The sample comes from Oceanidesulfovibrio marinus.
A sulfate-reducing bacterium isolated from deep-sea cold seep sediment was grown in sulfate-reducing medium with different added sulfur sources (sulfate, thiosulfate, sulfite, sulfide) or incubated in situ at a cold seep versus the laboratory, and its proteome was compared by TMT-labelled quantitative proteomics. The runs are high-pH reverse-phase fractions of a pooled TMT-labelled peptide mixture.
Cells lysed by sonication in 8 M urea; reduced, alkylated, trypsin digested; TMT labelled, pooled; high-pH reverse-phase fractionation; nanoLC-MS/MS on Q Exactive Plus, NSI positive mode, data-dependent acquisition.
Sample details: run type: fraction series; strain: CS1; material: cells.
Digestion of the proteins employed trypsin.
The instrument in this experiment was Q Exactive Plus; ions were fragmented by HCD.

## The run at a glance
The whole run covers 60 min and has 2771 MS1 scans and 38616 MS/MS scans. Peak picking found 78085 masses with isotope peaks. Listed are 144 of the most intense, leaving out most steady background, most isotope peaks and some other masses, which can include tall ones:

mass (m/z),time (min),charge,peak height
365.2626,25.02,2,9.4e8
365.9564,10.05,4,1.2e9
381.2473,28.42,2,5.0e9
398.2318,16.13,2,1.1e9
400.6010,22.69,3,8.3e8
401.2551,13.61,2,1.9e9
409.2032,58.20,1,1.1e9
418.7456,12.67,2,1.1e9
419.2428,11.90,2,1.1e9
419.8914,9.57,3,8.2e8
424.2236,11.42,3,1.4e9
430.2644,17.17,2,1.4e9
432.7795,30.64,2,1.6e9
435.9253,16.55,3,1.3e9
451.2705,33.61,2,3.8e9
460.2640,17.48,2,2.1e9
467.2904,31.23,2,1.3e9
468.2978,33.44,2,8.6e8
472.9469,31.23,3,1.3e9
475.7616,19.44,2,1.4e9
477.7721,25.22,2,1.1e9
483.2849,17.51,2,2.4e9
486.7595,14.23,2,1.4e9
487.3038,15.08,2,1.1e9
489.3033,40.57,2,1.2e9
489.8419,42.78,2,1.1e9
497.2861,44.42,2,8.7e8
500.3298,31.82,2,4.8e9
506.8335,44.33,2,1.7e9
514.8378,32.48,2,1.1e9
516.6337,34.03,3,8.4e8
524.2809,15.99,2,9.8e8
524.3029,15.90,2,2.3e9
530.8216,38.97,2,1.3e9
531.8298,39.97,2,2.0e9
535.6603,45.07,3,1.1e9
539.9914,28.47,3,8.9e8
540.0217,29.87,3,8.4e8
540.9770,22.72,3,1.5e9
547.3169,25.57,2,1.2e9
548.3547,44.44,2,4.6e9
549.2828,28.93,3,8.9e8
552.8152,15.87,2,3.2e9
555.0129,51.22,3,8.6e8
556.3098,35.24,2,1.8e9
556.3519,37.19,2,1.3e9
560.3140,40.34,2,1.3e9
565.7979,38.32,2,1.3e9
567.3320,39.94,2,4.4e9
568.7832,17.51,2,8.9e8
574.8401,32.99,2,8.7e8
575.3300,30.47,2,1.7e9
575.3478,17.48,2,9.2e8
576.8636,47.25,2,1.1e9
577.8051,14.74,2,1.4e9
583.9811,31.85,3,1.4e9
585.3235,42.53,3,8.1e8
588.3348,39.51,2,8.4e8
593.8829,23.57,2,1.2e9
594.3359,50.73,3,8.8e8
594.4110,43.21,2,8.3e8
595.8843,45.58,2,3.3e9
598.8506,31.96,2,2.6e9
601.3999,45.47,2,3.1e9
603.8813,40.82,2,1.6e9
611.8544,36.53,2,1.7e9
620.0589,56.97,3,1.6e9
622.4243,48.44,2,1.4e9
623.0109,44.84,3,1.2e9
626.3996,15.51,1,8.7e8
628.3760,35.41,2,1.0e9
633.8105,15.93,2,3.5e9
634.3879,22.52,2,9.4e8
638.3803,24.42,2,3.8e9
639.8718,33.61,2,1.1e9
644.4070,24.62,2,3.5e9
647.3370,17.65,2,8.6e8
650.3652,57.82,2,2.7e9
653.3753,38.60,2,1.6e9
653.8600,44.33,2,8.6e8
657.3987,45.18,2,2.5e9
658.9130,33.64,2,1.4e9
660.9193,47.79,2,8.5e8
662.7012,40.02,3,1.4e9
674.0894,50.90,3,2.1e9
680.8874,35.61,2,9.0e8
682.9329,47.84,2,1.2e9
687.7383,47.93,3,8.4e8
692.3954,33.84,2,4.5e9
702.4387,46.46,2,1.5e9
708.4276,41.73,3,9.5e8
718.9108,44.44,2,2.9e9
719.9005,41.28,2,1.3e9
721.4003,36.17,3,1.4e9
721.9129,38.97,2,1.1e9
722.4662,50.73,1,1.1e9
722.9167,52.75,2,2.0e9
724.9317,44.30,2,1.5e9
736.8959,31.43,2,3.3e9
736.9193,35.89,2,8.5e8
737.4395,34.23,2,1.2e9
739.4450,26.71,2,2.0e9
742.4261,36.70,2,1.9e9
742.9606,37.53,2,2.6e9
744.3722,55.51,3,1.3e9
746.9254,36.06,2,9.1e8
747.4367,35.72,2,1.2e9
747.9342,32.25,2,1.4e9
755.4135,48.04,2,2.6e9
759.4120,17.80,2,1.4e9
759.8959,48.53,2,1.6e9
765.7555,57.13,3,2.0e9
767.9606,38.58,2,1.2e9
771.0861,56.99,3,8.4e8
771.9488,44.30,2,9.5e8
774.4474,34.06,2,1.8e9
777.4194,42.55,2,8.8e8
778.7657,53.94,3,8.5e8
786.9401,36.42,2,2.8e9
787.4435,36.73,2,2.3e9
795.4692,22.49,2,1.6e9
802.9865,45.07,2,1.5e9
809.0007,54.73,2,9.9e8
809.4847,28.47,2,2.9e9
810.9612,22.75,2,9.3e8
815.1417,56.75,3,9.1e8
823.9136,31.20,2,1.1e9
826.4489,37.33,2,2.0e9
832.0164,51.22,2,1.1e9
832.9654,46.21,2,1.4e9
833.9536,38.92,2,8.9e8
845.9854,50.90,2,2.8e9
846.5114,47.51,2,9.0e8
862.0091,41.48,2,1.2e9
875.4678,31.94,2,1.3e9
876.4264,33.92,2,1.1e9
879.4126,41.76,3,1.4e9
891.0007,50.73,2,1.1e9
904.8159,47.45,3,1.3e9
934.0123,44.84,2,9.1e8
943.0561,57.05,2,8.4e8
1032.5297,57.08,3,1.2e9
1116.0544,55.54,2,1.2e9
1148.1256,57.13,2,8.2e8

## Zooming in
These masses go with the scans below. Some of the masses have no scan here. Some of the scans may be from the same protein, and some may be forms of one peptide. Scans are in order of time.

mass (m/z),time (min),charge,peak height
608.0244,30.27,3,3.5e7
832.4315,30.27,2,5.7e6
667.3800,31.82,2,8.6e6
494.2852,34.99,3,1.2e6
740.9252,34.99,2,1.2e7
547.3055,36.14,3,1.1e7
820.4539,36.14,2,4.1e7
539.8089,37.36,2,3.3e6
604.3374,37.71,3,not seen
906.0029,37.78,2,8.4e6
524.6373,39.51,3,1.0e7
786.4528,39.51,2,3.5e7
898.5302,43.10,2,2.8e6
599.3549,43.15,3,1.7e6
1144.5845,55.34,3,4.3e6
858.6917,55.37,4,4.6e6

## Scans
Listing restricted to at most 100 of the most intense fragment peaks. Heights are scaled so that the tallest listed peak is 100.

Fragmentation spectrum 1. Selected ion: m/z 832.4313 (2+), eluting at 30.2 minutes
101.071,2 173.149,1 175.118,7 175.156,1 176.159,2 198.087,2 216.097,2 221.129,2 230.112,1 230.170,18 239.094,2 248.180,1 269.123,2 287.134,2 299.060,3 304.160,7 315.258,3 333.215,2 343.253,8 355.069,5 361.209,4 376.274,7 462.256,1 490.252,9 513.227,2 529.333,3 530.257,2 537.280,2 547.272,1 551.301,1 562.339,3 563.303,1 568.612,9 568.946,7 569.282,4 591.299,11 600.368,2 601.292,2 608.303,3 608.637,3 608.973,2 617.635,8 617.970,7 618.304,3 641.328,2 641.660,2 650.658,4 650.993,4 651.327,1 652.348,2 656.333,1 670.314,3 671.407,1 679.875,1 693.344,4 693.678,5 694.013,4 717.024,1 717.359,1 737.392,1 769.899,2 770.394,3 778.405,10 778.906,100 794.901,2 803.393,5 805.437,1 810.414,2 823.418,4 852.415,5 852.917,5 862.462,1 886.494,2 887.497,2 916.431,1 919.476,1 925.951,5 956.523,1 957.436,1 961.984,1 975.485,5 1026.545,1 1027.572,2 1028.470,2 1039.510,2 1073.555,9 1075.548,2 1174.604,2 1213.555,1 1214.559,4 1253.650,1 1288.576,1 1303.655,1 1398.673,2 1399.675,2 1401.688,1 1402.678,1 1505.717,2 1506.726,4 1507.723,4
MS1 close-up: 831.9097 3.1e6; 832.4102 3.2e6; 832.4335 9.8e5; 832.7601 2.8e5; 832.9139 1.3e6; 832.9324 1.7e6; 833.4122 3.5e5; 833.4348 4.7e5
Best candidate: (tmt)-METPGGGGWGEK(tmt) (confidence 0.99)
From: Hydantoinase B/oxoprolinase family protein (E8L03_14580, A0ABX6NHM8)
Peak annotations: {"y(1) +K(tmt)": 376.274, "y(3) +GE": 562.339, "y(5) +GW": 805.437, "y(6) +G": 862.462, "y(7) +G": 919.476, "y(9) +PG": 1073.555, "y(9)++": 537.280, "y(10) +T": 1174.604, "y(11) +E": 1303.655, "b(1) +(tmt)-M": 361.209, "b(2) +E": 490.252, "b(3) +T": 591.299, "b(8)": 916.431, "b(11) +WGE": 1288.576, "a(1)": 333.215, "a(2)": 462.256, "a(3)": 563.303, "parent-H2O++": 823.418, "intact tag": 230.170}

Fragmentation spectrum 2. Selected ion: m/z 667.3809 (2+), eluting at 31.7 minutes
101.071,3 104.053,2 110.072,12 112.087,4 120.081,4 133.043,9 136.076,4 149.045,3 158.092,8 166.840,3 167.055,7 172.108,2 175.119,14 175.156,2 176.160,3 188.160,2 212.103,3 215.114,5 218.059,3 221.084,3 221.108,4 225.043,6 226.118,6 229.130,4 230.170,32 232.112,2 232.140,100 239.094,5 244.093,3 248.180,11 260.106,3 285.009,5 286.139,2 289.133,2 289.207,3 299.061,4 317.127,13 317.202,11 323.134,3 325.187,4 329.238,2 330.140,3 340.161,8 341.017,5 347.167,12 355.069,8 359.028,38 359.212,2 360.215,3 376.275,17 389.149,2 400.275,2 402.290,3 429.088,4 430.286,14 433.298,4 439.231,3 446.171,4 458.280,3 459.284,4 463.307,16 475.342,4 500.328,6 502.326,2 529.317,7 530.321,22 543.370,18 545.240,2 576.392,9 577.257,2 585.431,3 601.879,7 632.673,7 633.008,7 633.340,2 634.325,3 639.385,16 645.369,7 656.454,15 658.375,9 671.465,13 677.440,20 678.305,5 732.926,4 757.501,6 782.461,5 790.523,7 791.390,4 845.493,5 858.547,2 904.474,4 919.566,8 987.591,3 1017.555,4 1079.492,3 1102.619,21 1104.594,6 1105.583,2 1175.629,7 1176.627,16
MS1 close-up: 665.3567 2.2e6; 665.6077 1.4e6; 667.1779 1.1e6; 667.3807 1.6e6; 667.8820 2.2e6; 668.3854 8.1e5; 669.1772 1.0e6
Best candidate: (tmt)-SLLITTEDGR (confidence 0.99)
From: Dystroglycan-type cadherin-like domain-containing protein (E8L03_03300, A0ABX6NBN9)
Peak annotations: {"y(1) +R": 175.119, "y(2) +G": 232.140, "y(3) +D": 347.167, "y(5) +TE": 577.257, "y(5)++": 289.133, "y(6) +T": 678.305, "y(7) +I": 791.390, "y(8) +L": 904.474, "y(9) +L": 1017.555, "b(1) +(tmt)-S": 317.202, "b(2) +L": 430.286, "b(3) +L": 543.370, "b(4) +I": 656.454, "b(5) +T": 757.501, "b(6) +T": 858.547, "b(7) +E": 987.591, "b(8) +D": 1102.619, "y(1)-NH3": 158.092, "y(2)-NH3": 215.114, "y(3)-NH3": 330.140, "a(1)": 289.207, "a(2)": 402.290, "parent-H2O++": 658.375, "Imm-R-NH3": 112.087, "intact tag": 230.170}

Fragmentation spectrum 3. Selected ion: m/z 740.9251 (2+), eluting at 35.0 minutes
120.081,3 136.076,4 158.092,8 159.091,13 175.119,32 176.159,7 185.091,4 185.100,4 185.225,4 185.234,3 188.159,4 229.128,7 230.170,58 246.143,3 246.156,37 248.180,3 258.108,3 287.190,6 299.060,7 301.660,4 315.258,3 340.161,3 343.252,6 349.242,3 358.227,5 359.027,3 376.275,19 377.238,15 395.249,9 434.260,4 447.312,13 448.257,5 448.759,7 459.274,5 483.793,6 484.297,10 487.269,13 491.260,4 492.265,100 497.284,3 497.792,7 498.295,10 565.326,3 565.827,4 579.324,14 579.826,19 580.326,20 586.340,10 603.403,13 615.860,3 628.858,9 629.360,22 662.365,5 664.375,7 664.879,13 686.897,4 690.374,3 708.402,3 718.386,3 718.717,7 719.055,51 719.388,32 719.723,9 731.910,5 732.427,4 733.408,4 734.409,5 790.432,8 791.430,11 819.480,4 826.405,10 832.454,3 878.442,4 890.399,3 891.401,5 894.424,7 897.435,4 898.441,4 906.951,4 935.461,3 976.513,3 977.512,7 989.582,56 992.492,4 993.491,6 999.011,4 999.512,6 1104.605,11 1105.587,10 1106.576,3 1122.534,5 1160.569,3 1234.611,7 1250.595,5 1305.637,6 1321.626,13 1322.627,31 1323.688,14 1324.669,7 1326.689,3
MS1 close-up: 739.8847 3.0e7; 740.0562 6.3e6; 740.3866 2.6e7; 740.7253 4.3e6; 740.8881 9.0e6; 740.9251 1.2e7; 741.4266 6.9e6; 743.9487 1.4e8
Best candidate: (tmt)-FN(deam)GLSEGVAK(tmt) (confidence 0.99)
From: Dystroglycan-type cadherin-like domain-containing protein (E8L03_03300, A0ABX6NBN9)
Peak annotations: {"y(1) +K(tmt)": 376.275, "y(2) +A": 447.312, "y(4) +GV": 603.403, "y(6) +SE": 819.480, "y(8) +GL": 989.582, "y(9) +N(deam)": 1104.605, "b(1) +(tmt)-F": 377.238, "b(2) +N(deam)": 492.265, "b(4) +GL": 662.365, "b(6) +SE": 878.442, "b(7) +G": 935.461, "a(1)": 349.242, "parent-H2O++": 731.910, "Imm-F": 120.081, "intact tag": 230.170}

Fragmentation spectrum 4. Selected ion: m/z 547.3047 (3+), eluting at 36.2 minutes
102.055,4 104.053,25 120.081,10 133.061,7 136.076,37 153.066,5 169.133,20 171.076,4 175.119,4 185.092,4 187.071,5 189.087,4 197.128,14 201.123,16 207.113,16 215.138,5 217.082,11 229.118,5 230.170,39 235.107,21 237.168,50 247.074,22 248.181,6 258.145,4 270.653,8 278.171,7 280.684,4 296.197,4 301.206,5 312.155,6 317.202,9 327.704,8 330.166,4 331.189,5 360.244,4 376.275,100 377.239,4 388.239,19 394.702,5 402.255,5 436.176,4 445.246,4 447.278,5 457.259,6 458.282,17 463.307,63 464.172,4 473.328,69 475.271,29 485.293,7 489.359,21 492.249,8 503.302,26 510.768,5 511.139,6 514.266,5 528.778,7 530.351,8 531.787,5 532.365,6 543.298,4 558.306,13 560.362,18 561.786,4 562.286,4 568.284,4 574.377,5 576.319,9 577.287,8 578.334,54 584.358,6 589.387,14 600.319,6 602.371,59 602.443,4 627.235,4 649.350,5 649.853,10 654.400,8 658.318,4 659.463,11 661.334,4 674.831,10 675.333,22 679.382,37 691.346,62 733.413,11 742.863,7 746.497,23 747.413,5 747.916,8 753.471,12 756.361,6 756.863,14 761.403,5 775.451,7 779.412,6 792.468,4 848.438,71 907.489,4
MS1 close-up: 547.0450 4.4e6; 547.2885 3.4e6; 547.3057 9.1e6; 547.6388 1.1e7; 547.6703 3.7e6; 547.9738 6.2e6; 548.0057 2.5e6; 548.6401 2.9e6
Best candidate: (tmt)-ATTVMDLTDSK(tmt) (confidence 0.99)
From: Dystroglycan-type cadherin-like domain-containing protein (E8L03_03300, A0ABX6NBN9)
Peak annotations: {"y(1) +K(tmt)": 376.275, "y(2) +S": 463.307, "y(3) +D": 578.334, "y(4) +T": 679.382, "y(5) +L": 792.468, "y(6) +D": 907.489, "b(1) +(tmt)-A": 301.206, "b(2) +T": 402.255, "b(3) +T": 503.302, "b(4) +V": 602.371, "b(5) +M": 733.413, "b(6) +D": 848.438, "y(4)-H2O++": 331.189, "y(6)-H2O++": 445.246, "y(7)-H2O++": 510.768, "b(3)-H2O": 485.293, "b(4)-H2O": 584.358, "a(4)": 574.377, "DLT-H2O internal": 312.155, "DLT internal": 330.166, "Imm-M": 104.053, "intact tag": 230.170}

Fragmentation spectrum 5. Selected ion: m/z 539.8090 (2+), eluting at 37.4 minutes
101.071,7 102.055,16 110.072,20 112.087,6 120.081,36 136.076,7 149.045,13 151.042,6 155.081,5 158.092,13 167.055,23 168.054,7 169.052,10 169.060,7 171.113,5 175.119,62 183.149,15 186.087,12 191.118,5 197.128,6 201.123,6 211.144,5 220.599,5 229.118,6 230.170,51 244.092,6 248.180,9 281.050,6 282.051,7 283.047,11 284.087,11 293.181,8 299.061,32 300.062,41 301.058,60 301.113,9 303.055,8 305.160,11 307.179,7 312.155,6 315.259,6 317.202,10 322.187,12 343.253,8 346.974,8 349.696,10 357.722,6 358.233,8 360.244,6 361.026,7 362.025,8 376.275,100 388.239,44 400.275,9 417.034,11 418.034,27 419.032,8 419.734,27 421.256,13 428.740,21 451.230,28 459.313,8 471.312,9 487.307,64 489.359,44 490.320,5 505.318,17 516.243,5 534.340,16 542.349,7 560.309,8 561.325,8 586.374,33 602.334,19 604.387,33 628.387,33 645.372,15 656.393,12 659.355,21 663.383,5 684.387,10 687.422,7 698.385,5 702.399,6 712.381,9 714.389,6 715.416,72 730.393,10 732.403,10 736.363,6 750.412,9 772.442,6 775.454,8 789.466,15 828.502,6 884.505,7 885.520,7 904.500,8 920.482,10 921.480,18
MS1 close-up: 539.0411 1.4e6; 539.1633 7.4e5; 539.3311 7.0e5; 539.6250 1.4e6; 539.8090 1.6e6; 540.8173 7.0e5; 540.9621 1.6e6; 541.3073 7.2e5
Best candidate: no confident match
Seems to contain ions of: (tmt)-SAVVEIGQDIK(tmt)/3 at m/z 539.66, with y(1) 376.275, b(2) 388.239, b(3) 487.307, y(2) 489.359, b(4) 586.374, y(3) 604.387, b(5) 715.416, y(5) 789.466, b(6) 828.502, b(7) 885.520

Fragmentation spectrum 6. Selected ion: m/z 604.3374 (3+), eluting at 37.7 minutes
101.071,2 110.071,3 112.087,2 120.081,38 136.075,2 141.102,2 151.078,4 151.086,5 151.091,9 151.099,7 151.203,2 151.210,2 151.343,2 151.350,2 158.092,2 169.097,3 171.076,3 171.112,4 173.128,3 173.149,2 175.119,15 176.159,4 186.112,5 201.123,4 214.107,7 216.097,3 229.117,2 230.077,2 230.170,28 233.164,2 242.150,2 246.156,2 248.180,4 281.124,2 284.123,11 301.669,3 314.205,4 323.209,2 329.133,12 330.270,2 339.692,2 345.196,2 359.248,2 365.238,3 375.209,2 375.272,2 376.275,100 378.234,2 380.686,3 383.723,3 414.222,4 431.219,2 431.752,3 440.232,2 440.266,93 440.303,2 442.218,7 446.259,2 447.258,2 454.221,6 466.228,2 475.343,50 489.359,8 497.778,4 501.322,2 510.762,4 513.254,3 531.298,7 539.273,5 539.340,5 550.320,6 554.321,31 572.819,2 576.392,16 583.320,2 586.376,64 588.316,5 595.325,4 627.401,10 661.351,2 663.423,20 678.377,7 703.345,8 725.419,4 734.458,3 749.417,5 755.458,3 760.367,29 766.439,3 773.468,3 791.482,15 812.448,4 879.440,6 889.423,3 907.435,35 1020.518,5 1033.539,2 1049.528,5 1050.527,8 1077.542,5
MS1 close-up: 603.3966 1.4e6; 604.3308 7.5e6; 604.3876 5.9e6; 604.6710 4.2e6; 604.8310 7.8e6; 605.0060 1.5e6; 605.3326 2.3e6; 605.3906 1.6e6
Best candidate: (tmt)-DSVGN(deam)GFLGASTVK(tmt) (confidence 0.99)
From: Dystroglycan-type cadherin-like domain-containing protein (E8L03_03300, A0ABX6NBN9)
Peak annotations: {"y(1) +K(tmt)": 376.275, "y(2) +V": 475.343, "y(3) +T": 576.392, "y(4) +S": 663.423, "y(5) +A": 734.458, "y(6) +G": 791.482, "b(1) +(tmt)-D": 345.196, "b(3) +SV": 531.298, "b(4) +G": 588.316, "b(5) +N(deam)": 703.345, "b(6) +G": 760.367, "b(7) +F": 907.435, "b(8) +L": 1020.518, "b(9) +G": 1077.542, "y(1)-NH3": 359.248, "y(4)-H2O++": 323.209, "y(6)-H2O": 773.468, "b(2)-H2O": 414.222, "b(7)-H2O": 889.423, "a(7)": 879.440, "LG internal": 171.112, "TV-CO internal": 173.128, "TV internal": 201.123, "GAS internal": 216.097, "GN(deam)G internal": 230.077, "LGA internal": 242.150, "Imm-F": 120.081, "intact tag": 230.170}

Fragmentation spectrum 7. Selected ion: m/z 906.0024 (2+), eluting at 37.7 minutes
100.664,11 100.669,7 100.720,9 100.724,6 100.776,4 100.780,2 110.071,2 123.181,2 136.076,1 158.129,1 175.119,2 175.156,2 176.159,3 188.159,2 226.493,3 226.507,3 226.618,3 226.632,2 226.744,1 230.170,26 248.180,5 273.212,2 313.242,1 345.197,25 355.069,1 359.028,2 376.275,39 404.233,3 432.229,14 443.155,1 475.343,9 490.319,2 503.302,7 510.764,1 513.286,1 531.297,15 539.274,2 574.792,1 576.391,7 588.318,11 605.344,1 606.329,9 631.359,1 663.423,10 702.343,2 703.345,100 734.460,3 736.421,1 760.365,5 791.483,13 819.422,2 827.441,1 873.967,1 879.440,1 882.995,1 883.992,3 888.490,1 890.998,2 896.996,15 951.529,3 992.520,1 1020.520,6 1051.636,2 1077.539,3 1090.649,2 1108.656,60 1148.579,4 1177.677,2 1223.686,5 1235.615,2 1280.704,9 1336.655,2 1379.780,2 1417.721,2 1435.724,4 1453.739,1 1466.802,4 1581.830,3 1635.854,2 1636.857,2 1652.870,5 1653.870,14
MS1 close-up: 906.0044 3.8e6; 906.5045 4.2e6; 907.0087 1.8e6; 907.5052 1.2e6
Same neutral mass as scan 6, in a different charge state and at about the same time. The peaks in common include scan 6's b(8), b(9), y(1), y(2), y(3), y(4), y(5) and y(6).
Best candidate: (tmt)-DSVGN(deam)GFLGASTVK(tmt) (confidence 0.99)
From: Dystroglycan-type cadherin-like domain-containing protein (E8L03_03300, A0ABX6NBN9)
Peak annotations: {"y(1) +K(tmt)": 376.275, "y(2) +V": 475.343, "y(3) +T": 576.391, "y(4) +S": 663.423, "y(5) +A": 734.460, "y(6) +G": 791.483, "y(8) +FL": 1051.636, "y(9) +G": 1108.656, "y(10) +N(deam)": 1223.686, "y(11) +G": 1280.704, "y(12) +V": 1379.780, "y(13) +S": 1466.802, "b(1) +(tmt)-D": 345.197, "b(2) +S": 432.229, "b(3) +V": 531.297, "b(4) +G": 588.318, "b(5) +N(deam)": 703.345, "b(6) +G": 760.365, "b(8) +FL": 1020.520, "b(9) +G": 1077.539, "b(10) +A": 1148.579, "b(11) +S": 1235.615, "b(12) +T": 1336.655, "b(13) +V": 1435.724, "y(9)-H2O": 1090.649, "b(3)-H2O": 513.286, "b(13)-H2O": 1417.721, "a(2)": 404.233, "a(3)": 503.302, "a(8)": 992.520, "parent-H2O++": 896.996, "intact tag": 230.170}

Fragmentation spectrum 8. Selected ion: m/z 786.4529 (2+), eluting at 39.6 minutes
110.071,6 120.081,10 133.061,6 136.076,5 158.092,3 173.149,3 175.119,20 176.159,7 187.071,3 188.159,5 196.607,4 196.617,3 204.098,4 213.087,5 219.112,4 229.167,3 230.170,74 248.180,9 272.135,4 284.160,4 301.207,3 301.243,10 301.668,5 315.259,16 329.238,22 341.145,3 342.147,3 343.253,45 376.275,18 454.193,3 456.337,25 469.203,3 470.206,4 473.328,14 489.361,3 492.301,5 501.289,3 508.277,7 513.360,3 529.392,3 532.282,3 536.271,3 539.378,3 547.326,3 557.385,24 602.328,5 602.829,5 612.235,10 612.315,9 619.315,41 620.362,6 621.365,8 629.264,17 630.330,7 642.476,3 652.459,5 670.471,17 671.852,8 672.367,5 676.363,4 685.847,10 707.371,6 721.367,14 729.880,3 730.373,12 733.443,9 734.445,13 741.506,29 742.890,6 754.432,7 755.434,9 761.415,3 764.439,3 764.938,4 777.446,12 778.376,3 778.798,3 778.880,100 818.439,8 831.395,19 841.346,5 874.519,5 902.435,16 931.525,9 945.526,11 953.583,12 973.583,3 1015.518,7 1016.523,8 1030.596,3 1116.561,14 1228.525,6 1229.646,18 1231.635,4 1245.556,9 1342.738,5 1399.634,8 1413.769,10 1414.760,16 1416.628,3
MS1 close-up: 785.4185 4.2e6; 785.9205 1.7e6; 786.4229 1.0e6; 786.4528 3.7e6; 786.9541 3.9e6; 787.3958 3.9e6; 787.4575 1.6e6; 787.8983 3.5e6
Best candidate: (tmt)-LLTLAPDSATANR (confidence 0.99)
From: Tetratricopeptide repeat protein (DQK91_17545, A0A6P1ZC57)
Peak annotations: {"y(1) +R": 175.119, "y(5)": 532.282, "y(6) +S": 619.315, "y(8) +PD": 831.395, "y(9) +A": 902.435, "y(10) +L": 1015.518, "y(11) +T": 1116.561, "y(12) +L": 1229.646, "b(1) +(tmt)-L": 343.253, "b(2) +L": 456.337, "b(3) +T": 557.385, "b(4) +L": 670.471, "b(5) +A": 741.506, "b(7) +PD": 953.583, "y(1)-NH3": 158.092, "y(2)-NH3": 272.135, "b(3)-H2O": 539.378, "b(4)-H2O": 652.459, "a(1)": 315.259, "a(3)": 529.392, "a(4)": 642.476, "parent-H2O++": 777.446, "intact tag": 230.170, "y(10) M+1": 1016.523}

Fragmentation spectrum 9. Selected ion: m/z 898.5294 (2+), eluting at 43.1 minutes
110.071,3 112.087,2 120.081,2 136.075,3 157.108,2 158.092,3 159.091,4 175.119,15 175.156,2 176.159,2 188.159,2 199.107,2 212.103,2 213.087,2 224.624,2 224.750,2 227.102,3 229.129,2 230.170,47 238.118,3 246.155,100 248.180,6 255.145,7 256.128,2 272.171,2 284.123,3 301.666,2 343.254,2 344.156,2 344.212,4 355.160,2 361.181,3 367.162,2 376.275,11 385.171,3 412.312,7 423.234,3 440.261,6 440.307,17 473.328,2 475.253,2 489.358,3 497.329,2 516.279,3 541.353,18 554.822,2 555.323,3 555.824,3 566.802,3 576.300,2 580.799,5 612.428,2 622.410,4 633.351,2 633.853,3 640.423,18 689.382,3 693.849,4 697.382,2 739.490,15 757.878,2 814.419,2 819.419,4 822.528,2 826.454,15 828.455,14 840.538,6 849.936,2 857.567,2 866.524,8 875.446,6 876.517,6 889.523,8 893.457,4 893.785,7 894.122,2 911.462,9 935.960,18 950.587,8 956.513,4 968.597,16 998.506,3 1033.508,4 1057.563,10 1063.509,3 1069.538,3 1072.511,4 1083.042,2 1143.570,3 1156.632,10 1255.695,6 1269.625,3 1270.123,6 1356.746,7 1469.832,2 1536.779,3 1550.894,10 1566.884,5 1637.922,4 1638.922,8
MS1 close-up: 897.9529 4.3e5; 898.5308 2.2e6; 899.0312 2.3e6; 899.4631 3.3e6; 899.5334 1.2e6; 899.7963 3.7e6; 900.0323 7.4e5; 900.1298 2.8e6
Best candidate: (tmt)-PLTVVTQPGTIVDAR (confidence 0.99)
From: Hydantoinase B/oxoprolinase family protein (E8L03_14580, A0ABX6NHM8)
Peak annotations: {"y(1) +R": 175.119, "y(2) +A": 246.155, "y(3) +D": 361.181, "y(8)": 828.455, "y(9) +Q": 956.513, "y(10) +T": 1057.563, "y(11) +V": 1156.632, "y(12) +V": 1255.695, "y(13) +T": 1356.746, "y(14) +L": 1469.832, "b(2) +(tmt)-PL": 440.307, "b(3) +T": 541.353, "b(4) +V": 640.423, "b(5) +V": 739.490, "b(6) +T": 840.538, "b(7) +Q": 968.597, "b(13)": 1550.894, "y(1)-H2O": 157.108, "y(1)-NH3": 158.092, "y(2)-NH3": 229.129, "y(3)-NH3": 344.156, "y(5)-H2O": 555.323, "b(4)-H2O": 622.410, "b(6)-H2O": 822.528, "b(7)-H2O": 950.587, "a(2)": 412.312, "a(4)": 612.428, "parent-H2O++": 889.523, "PGT-H2O internal": 238.118, "PGT internal": 256.128, "Imm-R-NH3": 112.087, "intact tag": 230.170}

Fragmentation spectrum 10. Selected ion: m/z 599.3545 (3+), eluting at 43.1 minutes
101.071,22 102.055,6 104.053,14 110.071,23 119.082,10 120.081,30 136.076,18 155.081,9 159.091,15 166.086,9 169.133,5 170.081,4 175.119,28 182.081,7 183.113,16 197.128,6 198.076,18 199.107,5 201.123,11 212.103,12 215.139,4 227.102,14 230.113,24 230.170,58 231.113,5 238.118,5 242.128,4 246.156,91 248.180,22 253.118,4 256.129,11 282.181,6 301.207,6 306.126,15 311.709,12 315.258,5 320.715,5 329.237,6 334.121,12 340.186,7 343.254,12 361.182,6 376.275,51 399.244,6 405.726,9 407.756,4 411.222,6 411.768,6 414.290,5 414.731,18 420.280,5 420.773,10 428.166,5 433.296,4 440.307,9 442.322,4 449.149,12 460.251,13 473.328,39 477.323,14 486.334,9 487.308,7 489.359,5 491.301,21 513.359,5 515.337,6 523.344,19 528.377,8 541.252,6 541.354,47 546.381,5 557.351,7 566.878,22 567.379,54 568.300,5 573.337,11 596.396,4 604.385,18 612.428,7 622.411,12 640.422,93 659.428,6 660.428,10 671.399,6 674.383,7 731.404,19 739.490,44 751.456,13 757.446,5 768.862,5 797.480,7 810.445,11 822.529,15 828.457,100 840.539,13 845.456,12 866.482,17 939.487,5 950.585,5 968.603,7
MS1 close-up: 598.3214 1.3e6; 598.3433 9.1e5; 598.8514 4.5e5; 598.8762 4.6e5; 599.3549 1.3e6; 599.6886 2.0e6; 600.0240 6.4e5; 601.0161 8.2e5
Same neutral mass as scan 9, in a different charge state and at about the same time. Recurring here: that scan's b(4), b(5), b(6), b(7), y(1), y(2), y(3) and y(8).
Best candidate: (tmt)-PLTVVTQPGTIVDAR (confidence 0.98)
From: Hydantoinase B/oxoprolinase family protein (E8L03_14580, A0ABX6NHM8)
Peak annotations: {"y(1) +R": 175.119, "y(2) +A": 246.156, "y(3) +D": 361.182, "y(4) +V": 460.251, "y(5) +I": 573.337, "y(6) +T": 674.383, "y(7) +G": 731.404, "y(8) +P": 828.457, "y(8)++": 414.731, "b(2) +(tmt)-PL": 440.307, "b(3) +T": 541.354, "b(4) +V": 640.422, "b(5) +V": 739.490, "b(6) +T": 840.539, "b(7) +Q": 968.603, "y(8)-H2O": 810.445, "y(8)-H2O++": 405.726, "y(9)-NH3": 939.487, "b(3)-H2O": 523.344, "b(4)-H2O": 622.411, "b(6)-H2O": 822.529, "b(7)-H2O": 950.585, "a(3)": 513.359, "a(4)": 612.428, "PGT-H2O internal": 238.118, "PGT internal": 256.129, "Imm-Q": 101.071, "intact tag": 230.170}

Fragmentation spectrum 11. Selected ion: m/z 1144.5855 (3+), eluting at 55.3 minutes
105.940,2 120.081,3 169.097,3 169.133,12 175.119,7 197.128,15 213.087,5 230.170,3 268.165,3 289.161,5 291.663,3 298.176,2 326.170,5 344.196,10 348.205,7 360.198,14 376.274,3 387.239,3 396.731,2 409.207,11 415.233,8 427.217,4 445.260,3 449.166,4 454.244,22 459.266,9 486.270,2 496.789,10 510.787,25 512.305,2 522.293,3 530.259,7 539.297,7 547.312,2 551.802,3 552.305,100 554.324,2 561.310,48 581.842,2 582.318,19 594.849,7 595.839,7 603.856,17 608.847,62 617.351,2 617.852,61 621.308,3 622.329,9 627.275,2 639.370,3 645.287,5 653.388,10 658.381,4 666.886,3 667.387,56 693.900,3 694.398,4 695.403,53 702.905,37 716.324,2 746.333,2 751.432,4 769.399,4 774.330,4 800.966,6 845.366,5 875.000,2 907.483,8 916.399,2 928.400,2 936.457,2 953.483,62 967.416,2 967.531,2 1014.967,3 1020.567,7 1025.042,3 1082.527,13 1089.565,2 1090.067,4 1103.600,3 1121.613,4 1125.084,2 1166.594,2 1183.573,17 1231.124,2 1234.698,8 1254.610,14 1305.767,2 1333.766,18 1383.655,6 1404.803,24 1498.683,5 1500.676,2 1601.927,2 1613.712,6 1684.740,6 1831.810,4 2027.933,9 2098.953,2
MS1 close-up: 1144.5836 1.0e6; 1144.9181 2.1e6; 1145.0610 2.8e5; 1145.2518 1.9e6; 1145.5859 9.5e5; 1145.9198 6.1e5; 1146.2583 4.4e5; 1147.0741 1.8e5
Best candidate: (tmt)-GGTHLPDITLVAPVFADDEATEPSFYVANR (confidence 0.99)
From: Hydantoinase B/oxoprolinase family protein (E8L03_14580, A0ABX6NHM8)
Peak annotations: {"y(1) +R": 175.119, "y(2) +N": 289.161, "y(3) +A": 360.198, "y(4) +V": 459.266, "y(5) +Y": 622.329, "y(6) +F": 769.399, "y(8) +PS": 953.483, "y(9) +E": 1082.527, "y(10) +T": 1183.573, "y(11) +A": 1254.610, "y(12) +E": 1383.655, "y(13) +D": 1498.683, "y(14) +D": 1613.712, "y(15) +A": 1684.740, "y(16) +F": 1831.810, "y(18) +PV": 2027.933, "y(19) +A": 2098.953, "b(3) +(tmt)-GGT": 445.260, "b(4) +H": 582.318, "b(4)++": 291.663, "b(5) +L": 695.403, "b(5)++": 348.205, "b(6)++ +P": 396.731, "b(7) +D": 907.483, "b(7)++": 454.244, "b(8) +I": 1020.567, "b(8)++": 510.787, "b(9) +T": 1121.613, "b(9)++": 561.310, "b(10) +L": 1234.698, "b(10)++": 617.852, "b(11) +V": 1333.766, "b(11)++": 667.387, "b(12) +A": 1404.803, "b(12)++": 702.905, "b(13)++ +P": 751.432, "b(14)++ +V": 800.966, "b(17)++ +FAD": 967.531, "b(18)++ +D": 1025.042, "b(19)++ +E": 1089.565, "b(20)++ +A": 1125.084, "y(8)-NH3": 936.457, "b(9)-H2O": 1103.600, "b(9)-H2O++": 552.305, "b(10)-H2O++": 608.847, "b(11)-H2O++": 658.381, "b(12)-H2O++": 693.900, "b(21)-H2O++": 1166.594, "b(22)-H2O++": 1231.124, "a(4)": 554.324, "a(11)": 1305.767, "AP internal": 169.097, "PV-CO internal": 169.133, "PV internal": 197.128, "PD internal": 213.087, "VAP internal": 268.165, "LPD internal": 326.170, "PVF internal": 344.196, "APVF internal": 415.233, "PDIT internal": 427.217, "FADD internal": 449.166, "PVFAD internal": 530.259, "PDITLV internal": 639.370, "PVFADD internal": 645.287, "Imm-F": 120.081, "intact tag": 230.170, "b(12)-H2O++ M+1": 694.398, "b(19)++ M+1": 1090.067}

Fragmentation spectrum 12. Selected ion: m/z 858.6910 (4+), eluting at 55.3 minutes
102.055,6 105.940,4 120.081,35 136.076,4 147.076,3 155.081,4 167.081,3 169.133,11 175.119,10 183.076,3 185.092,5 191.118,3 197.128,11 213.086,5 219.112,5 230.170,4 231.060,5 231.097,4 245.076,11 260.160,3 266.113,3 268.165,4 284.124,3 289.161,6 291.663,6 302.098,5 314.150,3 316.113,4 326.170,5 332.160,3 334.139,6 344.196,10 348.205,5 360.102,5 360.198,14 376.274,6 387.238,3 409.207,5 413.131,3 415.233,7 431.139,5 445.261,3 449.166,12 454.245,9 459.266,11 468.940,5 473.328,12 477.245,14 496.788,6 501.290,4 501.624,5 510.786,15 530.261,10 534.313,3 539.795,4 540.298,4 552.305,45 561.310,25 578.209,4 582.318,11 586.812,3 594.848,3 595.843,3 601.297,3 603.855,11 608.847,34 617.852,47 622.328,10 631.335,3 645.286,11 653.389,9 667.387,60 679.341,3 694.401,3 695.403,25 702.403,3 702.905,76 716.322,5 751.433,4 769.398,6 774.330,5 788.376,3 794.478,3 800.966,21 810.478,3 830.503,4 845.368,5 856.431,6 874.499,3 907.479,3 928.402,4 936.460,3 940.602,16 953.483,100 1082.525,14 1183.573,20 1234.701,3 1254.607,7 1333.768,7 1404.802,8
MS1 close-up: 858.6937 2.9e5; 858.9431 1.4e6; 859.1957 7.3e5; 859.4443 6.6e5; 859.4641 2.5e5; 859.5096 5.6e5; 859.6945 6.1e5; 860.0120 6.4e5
The same neutral mass as scan 11, in a different charge state and at about the same time. Shared peaks include scan 11's y(3), y(4), y(5), y(6), y(8), y(9), y(10) and y(11).
Best candidate: (tmt)-GGTHLPDITLVAPVFADDEATEPSFYVANR (confidence 0.99)
From: Hydantoinase B/oxoprolinase family protein (E8L03_14580, A0ABX6NHM8)
Peak annotations: {"y(1) +R": 175.119, "y(2) +N": 289.161, "y(3) +A": 360.198, "y(4) +V": 459.266, "y(5) +Y": 622.328, "y(6) +F": 769.398, "y(7) +S": 856.431, "y(8) +P": 953.483, "y(8)++": 477.245, "y(9) +E": 1082.525, "y(10) +T": 1183.573, "y(11) +A": 1254.607, "b(3) +(tmt)-GGT": 445.261, "b(4) +H": 582.318, "b(4)++": 291.663, "b(5) +L": 695.403, "b(5)++": 348.205, "b(7) +PD": 907.479, "b(7)++": 454.245, "b(8)++ +I": 510.786, "b(9)++ +T": 561.310, "b(10) +L": 1234.701, "b(10)++": 617.852, "b(11) +V": 1333.768, "b(11)++": 667.387, "b(12) +A": 1404.802, "b(12)++": 702.905, "b(13)++ +P": 751.433, "b(14)++ +V": 800.966, "b(15)++ +F": 874.499, "y(8)-NH3": 936.460, "b(9)-H2O++": 552.305, "b(10)-H2O++": 608.847, "PS-H2O internal": 167.081, "PV-CO internal": 169.133, "PS internal": 185.092, "FA-CO internal": 191.118, "PV internal": 197.128, "PD internal": 213.086, "FA internal": 219.112, "DD internal": 231.060, "TE internal": 231.097, "DE internal": 245.076, "VAP internal": 268.165, "ADD internal": 302.098, "PSF-H2O internal": 314.150, "DEA internal": 316.113, "LPD internal": 326.170, "PSF internal": 332.160, "FAD internal": 334.139, "PVF internal": 344.196, "DDE internal": 360.102, "APVF internal": 415.233, "ADDE internal": 431.139, "FADD internal": 449.166, "PVFAD internal": 530.261, "PVFADD internal": 645.286, "Imm-E": 102.055, "Imm-F": 120.081, "Imm-Y": 136.076, "intact tag": 230.170}

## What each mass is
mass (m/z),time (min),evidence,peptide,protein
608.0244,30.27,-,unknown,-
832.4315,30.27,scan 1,(tmt)-METPGGGGWGEK(tmt),Hydantoinase B/oxoprolinase family protein (A0ABX6NHM8)
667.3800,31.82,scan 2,(tmt)-SLLITTEDGR,Dystroglycan-type cadherin-like domain-containing protein (A0ABX6NBN9)
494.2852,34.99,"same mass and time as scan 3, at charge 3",(tmt)-FN(deam)GLSEGVAK(tmt),Dystroglycan-type cadherin-like domain-containing protein (A0ABX6NBN9)
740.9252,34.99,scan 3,(tmt)-FN(deam)GLSEGVAK(tmt),Dystroglycan-type cadherin-like domain-containing protein (A0ABX6NBN9)
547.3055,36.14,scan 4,(tmt)-ATTVMDLTDSK(tmt),Dystroglycan-type cadherin-like domain-containing protein (A0ABX6NBN9)
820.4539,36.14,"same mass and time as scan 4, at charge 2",(tmt)-ATTVMDLTDSK(tmt),Dystroglycan-type cadherin-like domain-containing protein (A0ABX6NBN9)
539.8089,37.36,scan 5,unknown,-
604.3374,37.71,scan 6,(tmt)-DSVGN(deam)GFLGASTVK(tmt),Dystroglycan-type cadherin-like domain-containing protein (A0ABX6NBN9)
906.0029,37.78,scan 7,(tmt)-DSVGN(deam)GFLGASTVK(tmt),Dystroglycan-type cadherin-like domain-containing protein (A0ABX6NBN9)
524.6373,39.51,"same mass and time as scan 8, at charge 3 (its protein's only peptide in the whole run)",(tmt)-LLTLAPDSATANR,Tetratricopeptide repeat protein (A0A6P1ZC57) (rests on one peptide)
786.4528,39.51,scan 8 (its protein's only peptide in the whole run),(tmt)-LLTLAPDSATANR,Tetratricopeptide repeat protein (A0A6P1ZC57) (rests on one peptide)
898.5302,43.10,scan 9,(tmt)-PLTVVTQPGTIVDAR,Hydantoinase B/oxoprolinase family protein (A0ABX6NHM8)
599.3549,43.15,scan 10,(tmt)-PLTVVTQPGTIVDAR,Hydantoinase B/oxoprolinase family protein (A0ABX6NHM8)
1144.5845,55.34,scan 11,(tmt)-GGTHLPDITLVAPVFADDEATEPSFYVANR,Hydantoinase B/oxoprolinase family protein (A0ABX6NHM8)
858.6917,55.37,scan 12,(tmt)-GGTHLPDITLVAPVFADDEATEPSFYVANR,Hydantoinase B/oxoprolinase family protein (A0ABX6NHM8)

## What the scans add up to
- Scans 1, 9, 10, 11 and 12: 3 peptides of Hydantoinase B/oxoprolinase family protein (E8L03_14580, A0ABX6NHM8). These scans cover residues 93-122, 311-325 and 515-526 of its 526 residues.
- Scans 2, 3, 4, 6 and 7: 4 peptides of Dystroglycan-type cadherin-like domain-containing protein (E8L03_03300, A0ABX6NBN9). These scans cover residues 76-89, 291-301, 1182-1191 and 2626-2635 of its 2637 residues.